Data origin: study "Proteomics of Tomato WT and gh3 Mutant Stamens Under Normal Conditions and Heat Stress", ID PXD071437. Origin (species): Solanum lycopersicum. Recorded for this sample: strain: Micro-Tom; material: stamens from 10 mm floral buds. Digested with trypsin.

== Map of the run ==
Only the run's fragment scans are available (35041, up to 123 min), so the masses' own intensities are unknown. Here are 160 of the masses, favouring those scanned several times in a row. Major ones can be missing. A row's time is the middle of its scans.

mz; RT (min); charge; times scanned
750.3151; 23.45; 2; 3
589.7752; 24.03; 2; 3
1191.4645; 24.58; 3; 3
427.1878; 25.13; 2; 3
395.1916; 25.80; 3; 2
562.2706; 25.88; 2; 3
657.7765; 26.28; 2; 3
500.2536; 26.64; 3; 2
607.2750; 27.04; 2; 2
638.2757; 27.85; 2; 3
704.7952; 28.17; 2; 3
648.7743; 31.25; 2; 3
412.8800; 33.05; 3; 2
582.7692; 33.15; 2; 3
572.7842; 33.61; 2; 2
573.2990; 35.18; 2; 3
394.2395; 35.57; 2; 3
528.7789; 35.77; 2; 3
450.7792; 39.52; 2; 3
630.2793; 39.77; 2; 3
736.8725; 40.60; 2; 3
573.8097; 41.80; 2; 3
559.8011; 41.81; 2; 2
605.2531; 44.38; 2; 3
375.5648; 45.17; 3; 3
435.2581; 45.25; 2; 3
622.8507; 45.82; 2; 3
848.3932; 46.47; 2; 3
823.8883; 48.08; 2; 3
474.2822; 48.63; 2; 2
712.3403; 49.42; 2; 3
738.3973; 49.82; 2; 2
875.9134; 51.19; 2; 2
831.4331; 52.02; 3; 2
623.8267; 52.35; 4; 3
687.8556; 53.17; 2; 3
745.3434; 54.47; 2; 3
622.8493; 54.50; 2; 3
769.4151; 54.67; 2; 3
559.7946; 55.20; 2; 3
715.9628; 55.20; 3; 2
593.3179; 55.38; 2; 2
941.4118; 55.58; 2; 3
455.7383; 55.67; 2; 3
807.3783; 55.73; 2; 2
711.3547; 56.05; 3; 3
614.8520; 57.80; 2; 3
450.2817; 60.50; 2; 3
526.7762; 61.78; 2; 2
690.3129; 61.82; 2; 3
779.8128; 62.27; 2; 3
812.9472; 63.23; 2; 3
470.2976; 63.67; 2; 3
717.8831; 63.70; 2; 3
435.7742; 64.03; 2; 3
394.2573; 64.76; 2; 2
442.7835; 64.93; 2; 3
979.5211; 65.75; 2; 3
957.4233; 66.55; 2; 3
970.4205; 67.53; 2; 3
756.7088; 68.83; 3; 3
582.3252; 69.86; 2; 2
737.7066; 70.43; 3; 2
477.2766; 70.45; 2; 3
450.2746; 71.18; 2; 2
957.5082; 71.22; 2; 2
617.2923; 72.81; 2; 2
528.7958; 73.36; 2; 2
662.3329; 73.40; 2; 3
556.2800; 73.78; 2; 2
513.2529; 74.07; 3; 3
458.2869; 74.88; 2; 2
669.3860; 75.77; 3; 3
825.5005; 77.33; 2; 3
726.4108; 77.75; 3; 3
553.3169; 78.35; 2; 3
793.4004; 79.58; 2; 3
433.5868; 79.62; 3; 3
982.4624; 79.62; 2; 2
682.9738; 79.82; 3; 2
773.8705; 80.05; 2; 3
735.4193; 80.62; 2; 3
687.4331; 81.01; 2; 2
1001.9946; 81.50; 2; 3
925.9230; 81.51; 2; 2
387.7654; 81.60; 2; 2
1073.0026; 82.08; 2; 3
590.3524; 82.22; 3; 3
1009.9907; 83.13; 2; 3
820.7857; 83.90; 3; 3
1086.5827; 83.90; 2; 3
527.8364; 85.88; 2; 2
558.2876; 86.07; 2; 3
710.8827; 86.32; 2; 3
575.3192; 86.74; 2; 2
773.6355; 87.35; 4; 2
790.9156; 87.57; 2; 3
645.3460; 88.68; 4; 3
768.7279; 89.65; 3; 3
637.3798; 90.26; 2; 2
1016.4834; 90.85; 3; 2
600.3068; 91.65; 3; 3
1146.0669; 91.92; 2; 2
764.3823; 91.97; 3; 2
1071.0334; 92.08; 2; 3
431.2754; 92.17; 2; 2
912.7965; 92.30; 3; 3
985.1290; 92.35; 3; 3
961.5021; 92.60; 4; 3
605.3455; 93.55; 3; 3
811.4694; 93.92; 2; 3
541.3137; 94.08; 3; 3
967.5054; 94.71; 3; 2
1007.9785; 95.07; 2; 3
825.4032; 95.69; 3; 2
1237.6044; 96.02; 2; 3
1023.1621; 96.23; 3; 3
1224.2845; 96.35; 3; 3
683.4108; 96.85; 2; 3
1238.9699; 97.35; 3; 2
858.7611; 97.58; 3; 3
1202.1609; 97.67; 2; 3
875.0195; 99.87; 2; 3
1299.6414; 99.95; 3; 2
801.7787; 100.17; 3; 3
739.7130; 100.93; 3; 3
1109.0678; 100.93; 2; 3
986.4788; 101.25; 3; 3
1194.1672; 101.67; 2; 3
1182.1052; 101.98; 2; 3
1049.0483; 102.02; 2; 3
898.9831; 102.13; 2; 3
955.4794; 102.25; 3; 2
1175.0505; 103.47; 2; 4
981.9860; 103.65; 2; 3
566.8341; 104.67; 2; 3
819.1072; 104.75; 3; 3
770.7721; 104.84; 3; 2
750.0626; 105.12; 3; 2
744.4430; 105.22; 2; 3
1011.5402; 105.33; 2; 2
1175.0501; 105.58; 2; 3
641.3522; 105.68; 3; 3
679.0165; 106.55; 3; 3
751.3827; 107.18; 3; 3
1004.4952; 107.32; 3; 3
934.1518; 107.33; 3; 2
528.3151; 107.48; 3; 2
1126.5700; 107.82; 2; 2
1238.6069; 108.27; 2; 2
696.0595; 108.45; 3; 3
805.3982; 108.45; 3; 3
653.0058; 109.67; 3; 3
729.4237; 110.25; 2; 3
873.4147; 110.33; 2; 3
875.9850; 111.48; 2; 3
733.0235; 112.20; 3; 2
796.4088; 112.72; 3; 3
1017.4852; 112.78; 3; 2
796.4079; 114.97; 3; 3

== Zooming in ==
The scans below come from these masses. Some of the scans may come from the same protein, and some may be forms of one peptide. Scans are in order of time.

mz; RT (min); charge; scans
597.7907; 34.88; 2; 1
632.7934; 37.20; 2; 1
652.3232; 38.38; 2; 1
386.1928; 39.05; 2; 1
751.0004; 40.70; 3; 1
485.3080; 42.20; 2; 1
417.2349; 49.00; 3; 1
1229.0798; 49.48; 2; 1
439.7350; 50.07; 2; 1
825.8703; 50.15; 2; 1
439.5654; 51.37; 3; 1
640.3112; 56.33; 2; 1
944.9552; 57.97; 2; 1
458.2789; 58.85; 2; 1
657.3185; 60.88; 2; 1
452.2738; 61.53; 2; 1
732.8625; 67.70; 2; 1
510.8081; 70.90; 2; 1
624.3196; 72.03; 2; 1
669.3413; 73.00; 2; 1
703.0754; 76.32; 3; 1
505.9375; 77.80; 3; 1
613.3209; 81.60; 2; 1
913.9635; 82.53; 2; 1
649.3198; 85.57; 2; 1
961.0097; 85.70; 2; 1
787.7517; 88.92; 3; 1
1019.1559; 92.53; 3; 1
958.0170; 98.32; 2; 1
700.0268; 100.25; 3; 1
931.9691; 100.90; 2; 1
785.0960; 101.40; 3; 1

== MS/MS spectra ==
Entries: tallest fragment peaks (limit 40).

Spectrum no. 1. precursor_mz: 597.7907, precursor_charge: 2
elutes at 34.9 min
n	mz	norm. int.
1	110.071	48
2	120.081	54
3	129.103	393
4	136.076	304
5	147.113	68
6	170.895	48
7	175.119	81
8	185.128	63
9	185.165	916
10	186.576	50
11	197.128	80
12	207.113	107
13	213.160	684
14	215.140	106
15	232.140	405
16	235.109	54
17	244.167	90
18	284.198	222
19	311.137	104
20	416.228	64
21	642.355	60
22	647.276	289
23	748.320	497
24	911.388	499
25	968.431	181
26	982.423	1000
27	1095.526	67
Leading candidate: VLAYTGNEDGR - high
Explained peaks:
- y1, 175.12
- y2, 232.14
- y6, 647.28
- y7, 748.32
- y8, 911.39
- y9, 982.42
- b2, 213.16
- b3, 284.20
- a2, 185.17
- internal LA, 185.13
- internal AY-CO, 207.11
- internal AY, 235.11
- imm. Y, 136.08

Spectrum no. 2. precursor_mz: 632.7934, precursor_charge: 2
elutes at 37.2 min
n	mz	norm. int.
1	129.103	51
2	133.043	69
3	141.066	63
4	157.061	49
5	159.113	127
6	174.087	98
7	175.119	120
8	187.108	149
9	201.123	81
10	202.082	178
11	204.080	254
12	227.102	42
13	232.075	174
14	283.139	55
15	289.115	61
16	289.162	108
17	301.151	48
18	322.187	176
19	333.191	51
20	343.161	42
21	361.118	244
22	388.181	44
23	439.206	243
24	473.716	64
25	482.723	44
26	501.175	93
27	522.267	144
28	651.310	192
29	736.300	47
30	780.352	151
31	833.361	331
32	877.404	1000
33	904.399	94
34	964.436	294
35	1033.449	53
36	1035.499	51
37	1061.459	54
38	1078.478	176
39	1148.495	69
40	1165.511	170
Leading candidate: VSNSPEEAEFR - high
Explained peaks:
- y1, 175.12
- y2, 322.19
- y4, 522.27
- y5, 651.31
- y6, 780.35
- y7, 877.40
- y7^2+, 439.21
- y8, 964.44
- y8^2+, 482.72
- y9, 1078.48
- y10, 1165.51
- b2, 187.11
- b3, 301.15
- b4, 388.18
- y8-H2O^2+, 473.72
- y9-NH3, 1061.46
- y10-NH3, 1148.50
- b3-H2O, 283.14
- a2, 159.11
- internal SN-CO, 174.09
- internal SN, 202.08
- internal PE, 227.10
- internal SNS, 289.12

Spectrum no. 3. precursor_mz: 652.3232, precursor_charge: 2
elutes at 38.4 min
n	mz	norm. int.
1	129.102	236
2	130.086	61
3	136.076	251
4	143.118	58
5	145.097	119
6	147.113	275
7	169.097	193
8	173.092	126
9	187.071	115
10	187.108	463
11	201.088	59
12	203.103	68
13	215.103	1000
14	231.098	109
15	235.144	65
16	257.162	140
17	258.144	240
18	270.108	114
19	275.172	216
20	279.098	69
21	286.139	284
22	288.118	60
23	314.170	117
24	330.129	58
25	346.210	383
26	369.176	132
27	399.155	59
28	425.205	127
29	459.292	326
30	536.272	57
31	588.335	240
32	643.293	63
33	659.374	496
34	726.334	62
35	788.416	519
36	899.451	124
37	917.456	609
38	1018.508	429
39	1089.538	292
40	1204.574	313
Leading candidate: VDATEEAELAQK - high
Explained peaks:
- y1, 147.11
- y2, 275.17
- y3, 346.21
- y4, 459.29
- y5, 588.34
- y6, 659.37
- y7, 788.42
- y8, 917.46
- y9, 1018.51
- y10, 1089.54
- y11, 1204.57
- b2, 215.10
- b3, 286.14
- y1-H2O, 129.10
- y1-NH3, 130.09
- y2-H2O, 257.16
- y8-H2O, 899.45
- y10-H2O^2+, 536.27
- b4-H2O, 369.18
- a2, 187.11
- a3, 258.14
- internal AT-CO, 145.10
- internal AT, 173.09
- internal DA, 187.07
- internal EA, 201.09
- internal TE-CO, 203.10
- internal TE, 231.10
- internal DAT-H2O, 270.11
- internal DAT, 288.12
- internal AEL, 314.17
- internal EEA, 330.13

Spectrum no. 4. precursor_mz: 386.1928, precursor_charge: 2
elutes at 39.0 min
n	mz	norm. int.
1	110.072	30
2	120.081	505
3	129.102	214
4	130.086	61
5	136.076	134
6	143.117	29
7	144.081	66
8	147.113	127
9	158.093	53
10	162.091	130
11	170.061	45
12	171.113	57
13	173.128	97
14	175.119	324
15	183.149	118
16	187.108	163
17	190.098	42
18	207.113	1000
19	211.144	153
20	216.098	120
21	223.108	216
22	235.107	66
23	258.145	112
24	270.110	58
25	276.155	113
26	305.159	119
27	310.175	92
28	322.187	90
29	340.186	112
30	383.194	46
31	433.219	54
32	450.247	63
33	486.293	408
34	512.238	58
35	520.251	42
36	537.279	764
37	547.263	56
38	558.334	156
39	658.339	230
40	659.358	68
Leading candidate: unidentified

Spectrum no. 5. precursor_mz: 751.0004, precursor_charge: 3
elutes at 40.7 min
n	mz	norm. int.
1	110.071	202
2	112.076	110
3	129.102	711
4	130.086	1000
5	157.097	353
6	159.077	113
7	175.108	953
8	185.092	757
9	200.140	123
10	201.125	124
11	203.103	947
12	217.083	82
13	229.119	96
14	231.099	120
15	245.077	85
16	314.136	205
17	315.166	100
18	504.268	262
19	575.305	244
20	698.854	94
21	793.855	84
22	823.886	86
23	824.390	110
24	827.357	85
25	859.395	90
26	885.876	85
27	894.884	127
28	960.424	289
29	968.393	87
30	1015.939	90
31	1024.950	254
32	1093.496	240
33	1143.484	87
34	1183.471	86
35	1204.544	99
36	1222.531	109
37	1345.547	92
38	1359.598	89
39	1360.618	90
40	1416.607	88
Leading candidate: TTESDASLSHESTTNDAKDEL - fairly high
Explained peaks:
- y4, 504.27
- y5, 575.31
- y10, 1093.50
- y11, 1222.53
- y12, 1359.60
- y15^2+, 823.89
- y16^2+, 859.40
- y18^2+, 960.42
- y19^2+, 1024.95
- b2, 203.10
- y11-H2O, 1204.54
- y19-H2O^2+, 1015.94
- b2-H2O, 185.09
- b3-H2O, 314.14
- a2, 175.11
- internal AS, 159.08
- internal AK, 200.14
- internal SL, 201.13
- internal ES, 217.08
- internal TE, 231.10
- internal DE, 245.08
- internal DAK, 315.17
- imm. H, 110.07
- y15^2+ isotope, 824.39

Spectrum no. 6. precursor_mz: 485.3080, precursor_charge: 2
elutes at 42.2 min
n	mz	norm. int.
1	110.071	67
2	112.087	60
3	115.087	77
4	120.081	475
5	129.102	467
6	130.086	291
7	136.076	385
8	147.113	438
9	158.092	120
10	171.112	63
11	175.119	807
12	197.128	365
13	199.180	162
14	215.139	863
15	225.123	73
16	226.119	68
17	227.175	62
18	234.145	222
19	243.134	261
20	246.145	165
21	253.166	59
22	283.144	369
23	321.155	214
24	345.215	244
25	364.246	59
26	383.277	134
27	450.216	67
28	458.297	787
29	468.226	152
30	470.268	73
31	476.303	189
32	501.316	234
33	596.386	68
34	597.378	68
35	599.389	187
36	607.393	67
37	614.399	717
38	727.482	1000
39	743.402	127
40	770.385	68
Leading candidate: ELLLRPTK - high
Explained peaks:
- y1, 147.11
- y3, 345.22
- y4, 501.32
- y5, 614.40
- y6, 727.48
- y6^2+, 364.25
- b2, 243.13
- y1-H2O, 129.10
- y1-NH3, 130.09
- y5-H2O, 596.39
- y5-NH3, 597.38
- b2-H2O, 225.12
- b5-H2O, 607.39
- a2, 215.14
- precursor-H2O^2+, 476.30
- internal LL-CO, 199.18
- internal LL, 227.18
- internal LLR, 383.28
- imm. R-NH3, 112.09

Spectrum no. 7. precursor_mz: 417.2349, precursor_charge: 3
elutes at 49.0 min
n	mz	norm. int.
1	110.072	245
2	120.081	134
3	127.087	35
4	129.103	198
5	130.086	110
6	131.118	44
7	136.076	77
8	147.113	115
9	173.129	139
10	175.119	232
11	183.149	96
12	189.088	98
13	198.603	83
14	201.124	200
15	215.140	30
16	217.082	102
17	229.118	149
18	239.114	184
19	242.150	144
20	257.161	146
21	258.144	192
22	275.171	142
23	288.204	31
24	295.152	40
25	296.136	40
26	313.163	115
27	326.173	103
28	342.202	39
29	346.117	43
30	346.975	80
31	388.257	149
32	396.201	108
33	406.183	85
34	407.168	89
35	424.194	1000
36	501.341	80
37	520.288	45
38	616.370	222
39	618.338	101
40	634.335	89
Leading candidate: HTGQPLDIIQK - high
Explained peaks:
- y1, 147.11
- y2, 275.17
- y3, 388.26
- y4, 501.34
- y5, 616.37
- b2, 239.11
- b3, 296.14
- b4, 424.19
- b6, 634.34
- y1-H2O, 129.10
- y1-NH3, 130.09
- y2-H2O, 257.16
- y2-NH3, 258.14
- b4-H2O, 406.18
- b4-NH3, 407.17
- a4, 396.20
- internal LD-CO, 201.12
- internal LD, 229.12
- internal IQ, 242.15
- internal PLD, 326.17
- internal LDI, 342.20
- imm. H, 110.07

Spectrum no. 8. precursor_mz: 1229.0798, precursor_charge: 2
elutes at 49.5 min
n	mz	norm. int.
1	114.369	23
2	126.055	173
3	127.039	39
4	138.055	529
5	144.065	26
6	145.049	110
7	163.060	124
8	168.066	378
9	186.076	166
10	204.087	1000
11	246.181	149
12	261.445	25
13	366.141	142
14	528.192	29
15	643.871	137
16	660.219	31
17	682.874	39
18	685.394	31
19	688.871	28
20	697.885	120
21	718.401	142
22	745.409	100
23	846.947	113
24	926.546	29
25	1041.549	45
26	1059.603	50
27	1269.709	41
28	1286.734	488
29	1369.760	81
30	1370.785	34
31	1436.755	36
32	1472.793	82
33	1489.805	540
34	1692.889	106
Leading candidate: not identified

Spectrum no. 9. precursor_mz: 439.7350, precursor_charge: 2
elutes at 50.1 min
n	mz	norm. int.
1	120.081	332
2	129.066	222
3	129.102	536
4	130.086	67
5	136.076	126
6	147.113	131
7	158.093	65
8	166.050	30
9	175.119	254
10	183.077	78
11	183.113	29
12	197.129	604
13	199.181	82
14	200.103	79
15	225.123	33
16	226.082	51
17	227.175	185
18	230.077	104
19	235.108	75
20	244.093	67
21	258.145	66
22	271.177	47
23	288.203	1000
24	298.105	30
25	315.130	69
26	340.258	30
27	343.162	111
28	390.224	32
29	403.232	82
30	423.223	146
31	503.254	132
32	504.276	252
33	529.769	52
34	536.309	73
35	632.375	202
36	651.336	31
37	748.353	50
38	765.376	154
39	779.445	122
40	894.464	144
Leading candidate: unidentified

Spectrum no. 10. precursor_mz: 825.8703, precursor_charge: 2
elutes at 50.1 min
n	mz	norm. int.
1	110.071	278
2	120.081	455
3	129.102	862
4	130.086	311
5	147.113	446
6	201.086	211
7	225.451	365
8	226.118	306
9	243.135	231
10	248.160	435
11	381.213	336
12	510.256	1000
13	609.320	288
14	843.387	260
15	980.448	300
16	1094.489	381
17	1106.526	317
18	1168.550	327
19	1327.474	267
Leading candidate: EAENINHFDGEFTK - fairly high
Explained peaks:
- y1, 147.11
- y2, 248.16
- y7, 843.39
- y8, 980.45
- y9, 1094.49
- b2, 201.09
- y1-H2O, 129.10
- y1-NH3, 130.09
- imm. H, 110.07
- imm. F, 120.08

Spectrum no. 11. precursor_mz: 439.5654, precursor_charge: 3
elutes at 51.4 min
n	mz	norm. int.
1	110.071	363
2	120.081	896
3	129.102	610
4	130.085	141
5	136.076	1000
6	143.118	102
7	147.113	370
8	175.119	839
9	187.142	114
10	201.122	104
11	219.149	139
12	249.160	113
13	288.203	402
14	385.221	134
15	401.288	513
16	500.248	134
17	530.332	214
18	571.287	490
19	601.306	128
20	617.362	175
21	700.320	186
Leading candidate: ADRLDESELLR - high
Explained peaks:
- y1, 175.12
- y2, 288.20
- y3, 401.29
- y4, 530.33
- y5, 617.36
- b5, 571.29
- b6, 700.32
- internal DRL, 385.22
- internal DRLD, 500.25

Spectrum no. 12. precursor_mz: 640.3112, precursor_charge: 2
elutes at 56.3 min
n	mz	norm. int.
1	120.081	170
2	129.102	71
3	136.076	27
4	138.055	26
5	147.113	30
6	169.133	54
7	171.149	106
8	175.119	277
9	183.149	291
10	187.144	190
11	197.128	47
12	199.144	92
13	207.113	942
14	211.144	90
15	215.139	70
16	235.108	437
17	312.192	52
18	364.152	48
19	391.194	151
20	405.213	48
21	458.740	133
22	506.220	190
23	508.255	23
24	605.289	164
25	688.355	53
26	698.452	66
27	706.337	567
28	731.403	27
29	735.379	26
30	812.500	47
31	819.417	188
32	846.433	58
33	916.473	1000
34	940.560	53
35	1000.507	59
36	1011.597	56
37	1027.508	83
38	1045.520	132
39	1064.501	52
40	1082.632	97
Leading candidate: SFEPITVDTDR - high
Explained peaks:
- y1, 175.12
- y3, 391.19
- y4, 506.22
- y5, 605.29
- y6, 706.34
- y7, 819.42
- y8, 916.47
- y8^2+, 458.74
- y9, 1045.52
- b2, 235.11
- b3, 364.15
- y9-H2O, 1027.51
- a2, 207.11
- internal PI-CO, 183.15
- internal IT-CO, 187.14
- internal IT-H2O, 197.13
- internal PI, 211.14
- internal IT, 215.14
- internal PIT, 312.19
- imm. F, 120.08

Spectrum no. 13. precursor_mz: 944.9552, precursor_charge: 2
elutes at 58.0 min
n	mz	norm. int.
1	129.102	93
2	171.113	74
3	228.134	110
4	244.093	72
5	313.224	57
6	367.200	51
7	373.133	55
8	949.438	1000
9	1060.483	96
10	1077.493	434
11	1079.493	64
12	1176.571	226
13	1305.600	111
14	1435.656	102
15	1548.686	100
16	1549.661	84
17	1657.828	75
Leading candidate: GLGLNEEVQPTMETNTR - fairly high
Explained peaks:
- y8, 949.44
- y9, 1077.49
- y10, 1176.57
- y11, 1305.60
- y13, 1548.69
- b2, 171.11
- b3, 228.13
- y9-NH3, 1060.48
- internal NE, 244.09
- internal NEE, 373.13

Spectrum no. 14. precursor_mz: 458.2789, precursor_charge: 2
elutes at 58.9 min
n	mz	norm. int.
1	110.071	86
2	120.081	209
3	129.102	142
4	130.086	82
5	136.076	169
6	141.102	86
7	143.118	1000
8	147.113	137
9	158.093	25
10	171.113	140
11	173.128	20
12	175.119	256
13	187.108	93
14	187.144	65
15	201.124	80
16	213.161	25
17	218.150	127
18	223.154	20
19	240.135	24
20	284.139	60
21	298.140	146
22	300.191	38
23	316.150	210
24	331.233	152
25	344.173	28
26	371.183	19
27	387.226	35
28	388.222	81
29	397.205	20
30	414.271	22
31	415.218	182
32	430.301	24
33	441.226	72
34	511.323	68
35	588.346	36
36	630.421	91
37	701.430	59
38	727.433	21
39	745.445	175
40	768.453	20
Leading candidate: GIDSLVIAK - high
Explained peaks:
- y1, 147.11
- y2, 218.15
- y3, 331.23
- y4, 430.30
- y6, 630.42
- y7, 745.45
- b2, 171.11
- y1-H2O, 129.10
- y1-NH3, 130.09
- y2-NH3, 201.12
- y7-H2O, 727.43
- a2, 143.12
- internal LV, 213.16
- internal IDS-H2O, 298.14
- internal SLV, 300.19
- internal IDS, 316.15
- internal DSLV, 415.22

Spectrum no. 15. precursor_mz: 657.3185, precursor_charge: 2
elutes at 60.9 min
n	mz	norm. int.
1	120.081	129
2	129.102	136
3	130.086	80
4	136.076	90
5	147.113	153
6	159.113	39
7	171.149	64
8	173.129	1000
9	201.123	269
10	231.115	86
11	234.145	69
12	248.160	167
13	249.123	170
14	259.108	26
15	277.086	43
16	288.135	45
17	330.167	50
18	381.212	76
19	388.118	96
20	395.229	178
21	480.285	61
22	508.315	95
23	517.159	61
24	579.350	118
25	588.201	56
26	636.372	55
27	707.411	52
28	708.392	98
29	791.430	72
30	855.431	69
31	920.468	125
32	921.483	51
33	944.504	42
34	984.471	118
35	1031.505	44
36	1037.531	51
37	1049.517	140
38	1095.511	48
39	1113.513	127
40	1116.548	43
Leading candidate: SLEEM[Oxidation]EALFTK - high
Explained peaks:
- y1, 147.11
- y2, 248.16
- y3, 395.23
- y4, 508.32
- y5, 579.35
- y6, 708.39
- y7, 855.43
- y8, 984.47
- y9, 1113.51
- b2, 201.12
- b3, 330.17
- y1-H2O, 129.10
- y1-NH3, 130.09
- y7-CH4SO, 791.43
- y8-CH4SO, 920.47
- y9-CH4SO, 1049.52
- y9-H2O, 1095.51
- a2, 173.13
- internal FT-H2O, 231.12
- internal FT, 249.12
- internal EM[Oxidation], 277.09
- imm. F, 120.08

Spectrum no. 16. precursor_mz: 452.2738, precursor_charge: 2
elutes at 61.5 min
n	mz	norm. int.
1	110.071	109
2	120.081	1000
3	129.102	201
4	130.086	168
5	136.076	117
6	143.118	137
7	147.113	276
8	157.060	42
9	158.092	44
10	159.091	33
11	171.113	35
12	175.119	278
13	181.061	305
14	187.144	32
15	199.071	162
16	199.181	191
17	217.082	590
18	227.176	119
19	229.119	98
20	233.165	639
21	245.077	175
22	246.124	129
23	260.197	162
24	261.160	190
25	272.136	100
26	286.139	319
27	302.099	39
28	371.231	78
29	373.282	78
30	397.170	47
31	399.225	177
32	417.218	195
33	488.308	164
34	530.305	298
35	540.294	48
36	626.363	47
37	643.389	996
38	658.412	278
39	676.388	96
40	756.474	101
Leading candidate: FILLQNR - high
Explained peaks:
- y1, 175.12
- y3, 417.22
- y4, 530.31
- y5, 643.39
- y6, 756.47
- b2, 261.16
- y1-NH3, 158.09
- y2-NH3, 272.14
- y5-NH3, 626.36
- a2, 233.17
- internal IL-CO, 199.18
- internal IL, 227.18
- imm. F, 120.08
Likely also present: DEGIDLLK (2+), giving y1 147.11, b2 245.08, y2 260.20, b3 302.10, y3 373.28, y4 488.31, y6 658.41

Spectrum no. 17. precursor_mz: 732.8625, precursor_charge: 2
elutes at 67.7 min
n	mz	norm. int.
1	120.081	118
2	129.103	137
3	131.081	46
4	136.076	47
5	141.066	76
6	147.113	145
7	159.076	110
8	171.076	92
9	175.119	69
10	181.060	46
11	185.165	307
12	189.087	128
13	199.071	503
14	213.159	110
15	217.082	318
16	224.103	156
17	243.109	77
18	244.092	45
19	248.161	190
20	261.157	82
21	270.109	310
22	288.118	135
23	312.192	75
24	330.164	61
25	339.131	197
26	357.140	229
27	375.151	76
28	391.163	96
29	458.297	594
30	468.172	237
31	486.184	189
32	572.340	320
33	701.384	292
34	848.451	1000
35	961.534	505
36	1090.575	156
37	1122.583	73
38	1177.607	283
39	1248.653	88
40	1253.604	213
Leading candidate: ESASEIFENPITK - high
Explained peaks:
- y1, 147.11
- y2, 248.16
- y4, 458.30
- y5, 572.34
- y6, 701.38
- y7, 848.45
- y8, 961.53
- y9, 1090.58
- y10, 1177.61
- y11, 1248.65
- b2, 217.08
- b3, 288.12
- b4, 375.15
- y1-H2O, 129.10
- b2-H2O, 199.07
- b3-H2O, 270.11
- b4-H2O, 357.14
- b5-H2O, 486.18
- a2, 189.09
- internal SA-CO, 131.08
- internal SA-H2O, 141.07
- internal SA, 159.08
- internal EN, 244.09
- internal IF, 261.16
- internal PIT, 312.19
- internal SEI, 330.16
- internal FEN, 391.16
- imm. F, 120.08

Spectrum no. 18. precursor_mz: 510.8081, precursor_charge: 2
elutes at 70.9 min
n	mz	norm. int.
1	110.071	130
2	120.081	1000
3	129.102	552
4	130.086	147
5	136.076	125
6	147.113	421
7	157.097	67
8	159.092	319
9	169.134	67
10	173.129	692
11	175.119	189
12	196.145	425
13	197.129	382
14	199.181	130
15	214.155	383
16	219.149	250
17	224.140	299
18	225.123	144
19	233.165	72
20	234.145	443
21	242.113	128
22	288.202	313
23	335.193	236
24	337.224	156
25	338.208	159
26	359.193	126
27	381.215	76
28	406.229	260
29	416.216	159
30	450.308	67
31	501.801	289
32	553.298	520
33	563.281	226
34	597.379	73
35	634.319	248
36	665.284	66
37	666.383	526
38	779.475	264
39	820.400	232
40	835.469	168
Leading candidate: QLILFATSK - high
Explained peaks:
- y1, 147.11
- y2, 234.15
- y3, 335.19
- y4, 406.23
- y5, 553.30
- y6, 666.38
- y7, 779.48
- y1-H2O, 129.10
- y1-NH3, 130.09
- b2-H2O, 224.14
- b2-NH3, 225.12
- b3-H2O, 337.22
- b3-NH3, 338.21
- b4-H2O, 450.31
- b5-H2O, 597.38
- a2, 214.16
- precursor-H2O^2+, 501.80
- imm. F, 120.08

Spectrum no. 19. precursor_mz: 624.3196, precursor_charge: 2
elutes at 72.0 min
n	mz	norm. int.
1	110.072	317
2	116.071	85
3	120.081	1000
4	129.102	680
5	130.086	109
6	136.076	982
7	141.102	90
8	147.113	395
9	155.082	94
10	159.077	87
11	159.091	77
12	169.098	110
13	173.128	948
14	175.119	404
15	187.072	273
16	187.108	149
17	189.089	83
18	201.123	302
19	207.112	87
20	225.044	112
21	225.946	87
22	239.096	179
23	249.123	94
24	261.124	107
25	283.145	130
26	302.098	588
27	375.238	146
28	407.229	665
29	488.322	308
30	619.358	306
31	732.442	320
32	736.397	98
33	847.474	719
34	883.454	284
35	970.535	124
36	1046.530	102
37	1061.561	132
Leading candidate: ADDVDLMIISR - high
Explained peaks:
- y1, 175.12
- y3, 375.24
- y4, 488.32
- y5, 619.36
- y6, 732.44
- y7, 847.47
- y9, 1061.56
- b2, 187.07
- b3, 302.10
- a2, 159.08

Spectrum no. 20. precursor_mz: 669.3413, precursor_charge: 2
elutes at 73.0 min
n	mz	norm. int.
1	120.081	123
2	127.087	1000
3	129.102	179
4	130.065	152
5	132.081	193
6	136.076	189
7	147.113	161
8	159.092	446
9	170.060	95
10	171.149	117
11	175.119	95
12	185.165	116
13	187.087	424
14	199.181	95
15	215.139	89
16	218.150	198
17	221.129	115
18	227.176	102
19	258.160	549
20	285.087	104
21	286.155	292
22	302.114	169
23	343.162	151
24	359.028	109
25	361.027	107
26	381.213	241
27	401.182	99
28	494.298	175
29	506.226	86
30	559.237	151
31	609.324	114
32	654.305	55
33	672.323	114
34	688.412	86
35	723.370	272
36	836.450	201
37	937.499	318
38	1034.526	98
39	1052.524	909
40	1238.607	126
Leading candidate: VWDTLNDLYAK - high
Explained peaks:
- y1, 147.11
- y2, 218.15
- y3, 381.21
- y4, 494.30
- y5, 609.32
- y6, 723.37
- y7, 836.45
- y8, 937.50
- y9, 1052.52
- y10, 1238.61
- b2, 286.16
- b3, 401.18
- y1-H2O, 129.10
- a2, 258.16
- internal TL, 215.14
- internal WD, 302.11
- internal LND, 343.16
- internal NDLY, 506.23
- imm. Y, 136.08
- imm. W, 159.09

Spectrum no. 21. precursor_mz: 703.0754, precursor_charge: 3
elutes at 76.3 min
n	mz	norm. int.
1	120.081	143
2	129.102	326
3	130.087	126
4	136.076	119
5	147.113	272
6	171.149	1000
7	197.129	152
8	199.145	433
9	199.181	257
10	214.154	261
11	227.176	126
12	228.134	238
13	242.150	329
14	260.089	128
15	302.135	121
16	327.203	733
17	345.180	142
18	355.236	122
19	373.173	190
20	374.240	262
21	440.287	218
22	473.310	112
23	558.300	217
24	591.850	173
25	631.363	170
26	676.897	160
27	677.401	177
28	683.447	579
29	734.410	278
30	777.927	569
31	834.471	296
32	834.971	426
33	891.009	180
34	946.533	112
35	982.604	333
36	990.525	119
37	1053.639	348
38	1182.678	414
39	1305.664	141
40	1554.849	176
Leading candidate: VVQLISDGIEAGNKPLVNLK - high
Explained peaks:
- y1, 147.11
- y3, 374.24
- y4, 473.31
- y6, 683.45
- y9, 982.60
- y10, 1053.64
- y11, 1182.68
- y11^2+, 591.85
- y13^2+, 676.90
- y14^2+, 734.41
- y15, 1554.85
- y15^2+, 777.93
- y16^2+, 834.47
- y17^2+, 891.01
- b2, 199.15
- b3, 327.20
- b4, 440.29
- y1-H2O, 129.10
- y1-NH3, 130.09
- y18-NH3^2+, 946.53
- a2, 171.15
- internal LI-CO, 199.18
- internal QL-CO, 214.15
- internal LI, 227.18
- internal VQ, 228.13
- internal QL, 242.15
- internal SDG, 260.09
- internal QLI, 355.24
- internal ISDG, 373.17
- y13^2+ isotope, 677.40
- y16^2+ isotope, 834.97

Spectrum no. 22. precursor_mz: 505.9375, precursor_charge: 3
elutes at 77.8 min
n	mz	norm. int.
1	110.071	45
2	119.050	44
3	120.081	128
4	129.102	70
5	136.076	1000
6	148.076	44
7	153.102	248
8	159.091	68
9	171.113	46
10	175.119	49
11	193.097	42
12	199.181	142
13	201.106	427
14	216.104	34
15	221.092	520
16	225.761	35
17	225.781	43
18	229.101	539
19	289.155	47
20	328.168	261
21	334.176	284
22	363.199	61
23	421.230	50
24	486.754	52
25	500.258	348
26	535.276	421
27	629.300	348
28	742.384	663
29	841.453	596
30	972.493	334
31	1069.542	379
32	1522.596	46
Leading candidate: YGLIPMVIEHTSR - high
Explained peaks:
- y1, 175.12
- y3, 363.20
- y4, 500.26
- y5, 629.30
- y6, 742.38
- y7, 841.45
- y7^2+, 421.23
- y8, 972.49
- y8^2+, 486.75
- y9, 1069.54
- y9^2+, 535.28
- b2, 221.09
- b3, 334.18
- a2, 193.10
- internal GL, 171.11
- internal PM-CO, 201.11
- internal PM, 229.10
- internal PMV, 328.17
- imm. H, 110.07
- imm. Y, 136.08

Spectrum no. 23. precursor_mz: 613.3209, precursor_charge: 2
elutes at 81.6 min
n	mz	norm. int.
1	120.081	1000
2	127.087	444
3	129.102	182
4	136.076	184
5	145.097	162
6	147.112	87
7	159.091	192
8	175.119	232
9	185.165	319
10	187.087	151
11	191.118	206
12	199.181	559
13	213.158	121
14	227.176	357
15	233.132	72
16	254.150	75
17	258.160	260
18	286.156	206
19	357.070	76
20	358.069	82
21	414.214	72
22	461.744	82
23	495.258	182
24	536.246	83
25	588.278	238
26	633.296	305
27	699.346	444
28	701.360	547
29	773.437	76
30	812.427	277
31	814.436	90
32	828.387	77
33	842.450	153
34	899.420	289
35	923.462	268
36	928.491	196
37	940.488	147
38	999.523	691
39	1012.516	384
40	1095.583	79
Leading candidate: VWQIGFGSGFK - high
Explained peaks:
- y1, 147.11
- y5, 495.26
- y7, 699.35
- y8, 812.43
- y9, 940.49
- b2, 286.16
- b3, 414.21
- y1-H2O, 129.10
- y9-NH3, 923.46
- y9-H2O^2+, 461.74
- a2, 258.16
- imm. F, 120.08
- imm. W, 159.09
Likely also present: LLANILYSYR (2+), giving y1 175.12, b2 227.18, y4 588.28, y5 701.36, y7 928.49, y8 999.52

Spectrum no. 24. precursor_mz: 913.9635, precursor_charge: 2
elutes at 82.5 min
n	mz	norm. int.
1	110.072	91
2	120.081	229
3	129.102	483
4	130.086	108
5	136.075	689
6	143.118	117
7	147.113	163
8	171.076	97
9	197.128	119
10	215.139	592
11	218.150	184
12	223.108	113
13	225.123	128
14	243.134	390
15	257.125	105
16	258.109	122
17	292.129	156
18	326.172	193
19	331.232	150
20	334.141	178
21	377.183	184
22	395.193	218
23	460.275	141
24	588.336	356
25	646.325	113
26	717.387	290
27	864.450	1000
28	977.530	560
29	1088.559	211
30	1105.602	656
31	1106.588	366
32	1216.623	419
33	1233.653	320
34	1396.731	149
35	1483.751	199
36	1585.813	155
Leading candidate: ELTSYQQIFEGAELAK - high
Explained peaks:
- y1, 147.11
- y2, 218.15
- y3, 331.23
- y4, 460.28
- y6, 588.34
- y7, 717.39
- y8, 864.45
- y9, 977.53
- y10, 1105.60
- y11, 1233.65
- y12, 1396.73
- y13, 1483.75
- b2, 243.13
- y1-H2O, 129.10
- y1-NH3, 130.09
- y10-NH3, 1088.56
- y11-NH3, 1216.62
- b2-H2O, 225.12
- b3-H2O, 326.17
- a2, 215.14
- internal QQ, 257.13
- internal EGA, 258.11
- internal YQ, 292.13
- internal FEG, 334.14
- imm. F, 120.08
- imm. Y, 136.08

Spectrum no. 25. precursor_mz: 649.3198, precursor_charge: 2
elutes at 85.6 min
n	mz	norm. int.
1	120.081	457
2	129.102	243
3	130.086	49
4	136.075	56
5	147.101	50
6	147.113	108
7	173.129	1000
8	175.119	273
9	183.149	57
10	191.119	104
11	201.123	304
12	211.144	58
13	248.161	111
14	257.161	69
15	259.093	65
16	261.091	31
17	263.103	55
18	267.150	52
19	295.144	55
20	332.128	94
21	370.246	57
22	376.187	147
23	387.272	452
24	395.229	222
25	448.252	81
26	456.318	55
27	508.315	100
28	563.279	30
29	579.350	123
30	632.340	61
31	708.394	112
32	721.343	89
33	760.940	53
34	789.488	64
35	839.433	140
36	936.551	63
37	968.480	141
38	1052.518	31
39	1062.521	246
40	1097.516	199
Against scan 15, this peptide measures about 16.00 Da lighter. Shared peaks include scan 15's b2, y1, y2, y3, y4, y5 and y6. Shifted by that mass: that scan's y7 to 839.43, y8 to 968.48, y9 to 1097.52.
Leading candidate: SLEEMEALFTK - high
Explained peaks:
- y1, 147.11
- y2, 248.16
- y3, 395.23
- y4, 508.32
- y5, 579.35
- y6, 708.39
- y7, 839.43
- y8, 968.48
- y9, 1097.52
- b2, 201.12
- y1-H2O, 129.10
- y1-NH3, 130.09
- a2, 173.13
- internal EE, 259.09
- internal EM, 261.09
- internal MEA, 332.13
- imm. F, 120.08

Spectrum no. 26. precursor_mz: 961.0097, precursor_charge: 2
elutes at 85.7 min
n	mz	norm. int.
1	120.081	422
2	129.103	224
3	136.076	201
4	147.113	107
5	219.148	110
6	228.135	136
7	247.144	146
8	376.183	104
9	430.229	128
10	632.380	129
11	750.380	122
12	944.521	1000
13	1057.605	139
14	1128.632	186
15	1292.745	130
Leading candidate: VQPGTFYALPQSPQLFK - fairly high
Explained peaks:
- y1, 147.11
- y5, 632.38
- y8, 944.52
- y9, 1057.61
- y10, 1128.63
- b2, 228.14
- y1-H2O, 129.10
- imm. F, 120.08
- imm. Y, 136.08

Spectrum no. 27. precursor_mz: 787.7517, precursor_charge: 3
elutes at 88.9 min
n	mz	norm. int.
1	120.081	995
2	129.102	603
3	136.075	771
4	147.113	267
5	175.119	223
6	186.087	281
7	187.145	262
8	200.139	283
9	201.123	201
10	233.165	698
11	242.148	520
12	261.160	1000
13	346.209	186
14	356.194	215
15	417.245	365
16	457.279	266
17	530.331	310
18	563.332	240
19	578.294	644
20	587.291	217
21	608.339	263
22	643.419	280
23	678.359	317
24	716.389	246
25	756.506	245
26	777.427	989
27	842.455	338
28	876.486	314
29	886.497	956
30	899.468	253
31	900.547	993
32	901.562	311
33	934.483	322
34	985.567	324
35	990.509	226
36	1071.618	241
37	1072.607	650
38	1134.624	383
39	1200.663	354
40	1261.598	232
Leading candidate: SPINTIC[Carbamidomethyl]LGQAASM[Oxidation]GSLLLAAGAK as its M+1 isotope - fairly high
Explained peaks:
- y1, 147.11
- y4, 346.21
- y5, 417.25
- y6, 530.33
- y7, 643.42
- y8, 756.51
- y10, 900.55
- y12, 1134.62
- b8, 899.47
- y1-H2O, 129.10
- y2-H2O, 200.14
- y2-NH3, 201.12
- b6-H2O, 608.34

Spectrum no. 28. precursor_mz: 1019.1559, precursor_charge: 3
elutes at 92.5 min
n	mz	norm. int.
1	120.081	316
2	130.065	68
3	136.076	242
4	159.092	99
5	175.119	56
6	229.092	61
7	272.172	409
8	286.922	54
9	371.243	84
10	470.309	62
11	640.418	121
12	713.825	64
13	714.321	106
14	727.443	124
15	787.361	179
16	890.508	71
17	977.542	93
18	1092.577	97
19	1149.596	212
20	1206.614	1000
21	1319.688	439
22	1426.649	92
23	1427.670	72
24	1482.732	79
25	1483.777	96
Leading candidate: WLVDHPEFSSNNFYLGGDSYSGIVVPR - high
Explained peaks:
- y1, 175.12
- y2, 272.17
- y3, 371.24
- y4, 470.31
- y6, 640.42
- y7, 727.44
- y8, 890.51
- y9, 977.54
- y10, 1092.58
- y11, 1149.60
- y12, 1206.61
- y13, 1319.69
- y14, 1482.73
- b12, 1426.65
- b12^2+, 713.83
- b13^2+, 787.36
- internal NN, 229.09
- imm. F, 120.08
- imm. Y, 136.08
- imm. W, 159.09
- b12^2+ isotope, 714.32

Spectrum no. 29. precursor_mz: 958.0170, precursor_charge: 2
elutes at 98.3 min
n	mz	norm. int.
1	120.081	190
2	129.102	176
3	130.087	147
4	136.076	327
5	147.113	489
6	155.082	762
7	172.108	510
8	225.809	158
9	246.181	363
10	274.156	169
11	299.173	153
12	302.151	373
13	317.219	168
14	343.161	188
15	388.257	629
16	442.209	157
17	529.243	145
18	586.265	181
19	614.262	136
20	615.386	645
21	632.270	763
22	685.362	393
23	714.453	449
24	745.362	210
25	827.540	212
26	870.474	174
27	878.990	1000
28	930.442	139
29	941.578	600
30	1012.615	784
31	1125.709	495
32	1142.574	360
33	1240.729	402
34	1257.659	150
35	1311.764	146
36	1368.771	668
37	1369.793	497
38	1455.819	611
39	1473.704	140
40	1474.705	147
Leading candidate: GTPGFSGADLANLVNIAAVK - high
Explained peaks:
- y1, 147.11
- y2, 246.18
- y3, 317.22
- y4, 388.26
- y6, 615.39
- y7, 714.45
- y8, 827.54
- y9, 941.58
- y10, 1012.62
- y11, 1125.71
- y12, 1240.73
- y13, 1311.76
- y14, 1368.77
- y15, 1455.82
- y18^2+, 878.99
- y1-H2O, 129.10
- y1-NH3, 130.09
- y18-NH3^2+, 870.47
- b5-H2O, 442.21
- b6-H2O, 529.24
- b7-H2O, 586.27
- internal PG, 155.08
- internal LAN, 299.17
- internal PGF, 302.15
- imm. F, 120.08

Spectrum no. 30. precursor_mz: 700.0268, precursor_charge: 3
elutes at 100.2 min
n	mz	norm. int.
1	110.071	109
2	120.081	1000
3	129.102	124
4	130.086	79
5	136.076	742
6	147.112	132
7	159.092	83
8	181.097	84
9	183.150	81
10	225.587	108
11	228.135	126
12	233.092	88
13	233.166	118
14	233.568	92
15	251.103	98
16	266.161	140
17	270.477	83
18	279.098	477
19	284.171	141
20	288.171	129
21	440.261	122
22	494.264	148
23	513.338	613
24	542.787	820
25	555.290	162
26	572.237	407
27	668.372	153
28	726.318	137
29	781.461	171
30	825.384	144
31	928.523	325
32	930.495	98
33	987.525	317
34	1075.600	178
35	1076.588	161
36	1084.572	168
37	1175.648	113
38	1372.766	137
Leading candidate: YDVQGYPTVFFLIDGVHK - high
Explained peaks:
- y1, 147.11
- y2, 284.17
- y4, 440.26
- y5, 555.29
- y6, 668.37
- y7, 781.46
- y8, 928.52
- y9, 1075.60
- y12, 1372.77
- b2, 279.10
- b6, 726.32
- y1-H2O, 129.10
- y1-NH3, 130.09
- y2-H2O, 266.16
- a2, 251.10
- internal VQ, 228.14
- imm. H, 110.07
- imm. F, 120.08
- imm. Y, 136.08

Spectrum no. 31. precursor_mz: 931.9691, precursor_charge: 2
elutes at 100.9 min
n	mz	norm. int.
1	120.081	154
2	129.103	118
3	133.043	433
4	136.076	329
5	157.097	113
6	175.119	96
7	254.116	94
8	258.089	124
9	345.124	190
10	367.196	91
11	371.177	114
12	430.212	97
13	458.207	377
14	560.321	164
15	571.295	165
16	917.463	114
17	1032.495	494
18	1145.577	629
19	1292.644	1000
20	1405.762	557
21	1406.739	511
Leading candidate: SPC[Carbamidomethyl]IIFIDEIDAIGGSR - high
Explained peaks:
- y1, 175.12
- y6, 560.32
- y9, 917.46
- y10, 1032.50
- y11, 1145.58
- y12, 1292.64
- b3, 345.12
- b4, 458.21
- b5, 571.30
- a2, 157.10
- a4, 430.21
- internal PC[Carbamidomethyl], 258.09
- internal PC[Carbamidomethyl]I, 371.18
- imm. F, 120.08
- imm. C(cam), 133.04

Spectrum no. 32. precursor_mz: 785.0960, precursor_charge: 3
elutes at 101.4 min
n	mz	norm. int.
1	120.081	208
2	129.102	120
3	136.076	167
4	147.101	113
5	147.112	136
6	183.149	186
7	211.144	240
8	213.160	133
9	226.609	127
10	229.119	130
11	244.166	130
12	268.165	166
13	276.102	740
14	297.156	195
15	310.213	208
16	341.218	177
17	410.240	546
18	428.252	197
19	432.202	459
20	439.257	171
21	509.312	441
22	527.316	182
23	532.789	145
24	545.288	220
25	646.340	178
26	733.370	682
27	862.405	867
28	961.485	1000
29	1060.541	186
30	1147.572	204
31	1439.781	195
Leading candidate: none found

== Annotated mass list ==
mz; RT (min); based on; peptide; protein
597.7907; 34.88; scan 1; VLAYTGNEDGR; Protein disulfide-isomerase (A0A3Q7G4E2)
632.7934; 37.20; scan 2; VSNSPEEAEFR; Major facilitator superfamily (MFS) profile domain-containing protein (A0A3Q7FJS5)
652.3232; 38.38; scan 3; VDATEEAELAQK; Protein disulfide-isomerase (A0A3Q7G4E2)
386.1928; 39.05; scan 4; not assigned; -
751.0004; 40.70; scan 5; TTESDASLSHESTTNDAKDEL; Protein disulfide-isomerase (A0A3Q7G4E2)
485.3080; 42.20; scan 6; ELLLRPTK; Major facilitator superfamily (MFS) profile domain-containing protein (A0A3Q7FJS5)
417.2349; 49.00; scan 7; HTGQPLDIIQK; ATP-dependent Clp protease proteolytic subunit (A0A3Q7FYJ3)
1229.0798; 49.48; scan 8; not assigned; -
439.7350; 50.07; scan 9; not assigned; -
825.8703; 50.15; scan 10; EAENINHFDGEFTK; Protein disulfide-isomerase (A0A3Q7G4E2)
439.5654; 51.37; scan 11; ADRLDESELLR; a variant or close relative of ATP-dependent zinc metalloprotease FTSH, chloroplastic (A0A3Q7HMU2)
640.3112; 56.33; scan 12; SFEPITVDTDR; Protein disulfide-isomerase (A0A3Q7G4E2)
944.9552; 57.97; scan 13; GLGLNEEVQPTMETNTR; ATP-dependent zinc metalloprotease FTSH, chloroplastic (A0A3Q7HMU2)
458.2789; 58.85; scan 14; GIDSLVIAK; Protein disulfide-isomerase (A0A3Q7G4E2)
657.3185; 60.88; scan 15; SLEEM[Oxidation]EALFTK; Major facilitator superfamily (MFS) profile domain-containing protein (A0A3Q7FJS5)
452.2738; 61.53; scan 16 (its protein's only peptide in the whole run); FILLQNR; AP complex subunit sigma (A0A3Q7GBF3) (rests on one peptide)
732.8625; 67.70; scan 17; ESASEIFENPITK; Protein disulfide-isomerase (A0A3Q7G4E2)
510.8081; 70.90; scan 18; QLILFATSK; Protein disulfide-isomerase (A0A3Q7G4E2)
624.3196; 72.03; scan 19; ADDVDLMIISR; ATP-dependent zinc metalloprotease FTSH, chloroplastic (A0A3Q7HMU2)
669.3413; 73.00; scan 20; VWDTLNDLYAK; ATP-dependent Clp protease proteolytic subunit (A0A3Q7FYJ3)
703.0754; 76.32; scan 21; VVQLISDGIEAGNKPLVNLK; peptidylprolyl isomerase (A0A3Q7G9S2)
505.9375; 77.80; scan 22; YGLIPMVIEHTSR; ATP-dependent Clp protease proteolytic subunit (A0A3Q7FYJ3)
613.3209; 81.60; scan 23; VWQIGFGSGFK; very-long-chain 3-oxoacyl-CoA synthase (A0A3Q7J2J3)
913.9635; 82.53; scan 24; ELTSYQQIFEGAELAK; Uncharacterized protein (A0A3Q7G0R4)
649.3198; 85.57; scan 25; SLEEMEALFTK; Major facilitator superfamily (MFS) profile domain-containing protein (A0A3Q7FJS5)
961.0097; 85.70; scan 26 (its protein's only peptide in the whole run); VQPGTFYALPQSPQLFK; Aminoacyl-transfer RNA synthetases class-II family profile domain-containing protein (A0A3Q7ERV5) (rests on one peptide)
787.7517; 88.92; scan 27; SPINTIC[Carbamidomethyl]LGQAASM[Oxidation]GSLLLAAGAK as its M+1 isotope; ATP-dependent Clp protease proteolytic subunit (A0A3Q7FYJ3)
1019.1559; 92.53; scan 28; WLVDHPEFSSNNFYLGGDSYSGIVVPR; peptidylprolyl isomerase (A0A3Q7G9S2)
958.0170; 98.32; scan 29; GTPGFSGADLANLVNIAAVK; ATP-dependent zinc metalloprotease FTSH, chloroplastic (A0A3Q7HMU2)
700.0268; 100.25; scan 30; YDVQGYPTVFFLIDGVHK; Protein disulfide-isomerase (A0A3Q7G4E2)
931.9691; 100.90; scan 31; SPC[Carbamidomethyl]IIFIDEIDAIGGSR; ATP-dependent zinc metalloprotease FTSH, chloroplastic (A0A3Q7HMU2)
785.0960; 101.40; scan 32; not assigned; -

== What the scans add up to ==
- Scans 1, 3, 5, 10, 12, 14, 17, 18 and 30: 9 peptides of Protein disulfide-isomerase (LOC101257163, A0A3Q7G4E2). These scans cover residues 138-167, 266-279, 300-321, 370-380, 469-477, 505-515 and 543-563 of its 563 residues.
- Scans 2, 6, 15 and 25: 3 peptides of Major facilitator superfamily (MFS) profile domain-containing protein (A0A3Q7FJS5). These scans cover residues 218-228, 263-270 and 471-481 of its 497 residues.
- Scans 7, 20, 22 and 27: 4 peptides of ATP-dependent Clp protease proteolytic subunit (LOC101262101, A0A3Q7FYJ3). These scans cover residues 25-37, 110-133 and 170-191 of its 236 residues.
- Scans 11, 13, 19, 29 and 31: 5 peptides of ATP-dependent zinc metalloprotease FTSH, chloroplastic (LOC101257288, A0A3Q7HMU2) or of its close relatives.
- Scans 21 and 28: 2 peptides of peptidylprolyl isomerase (A0A3Q7G9S2). These scans cover residues 2005-2051 of its 2308 residues.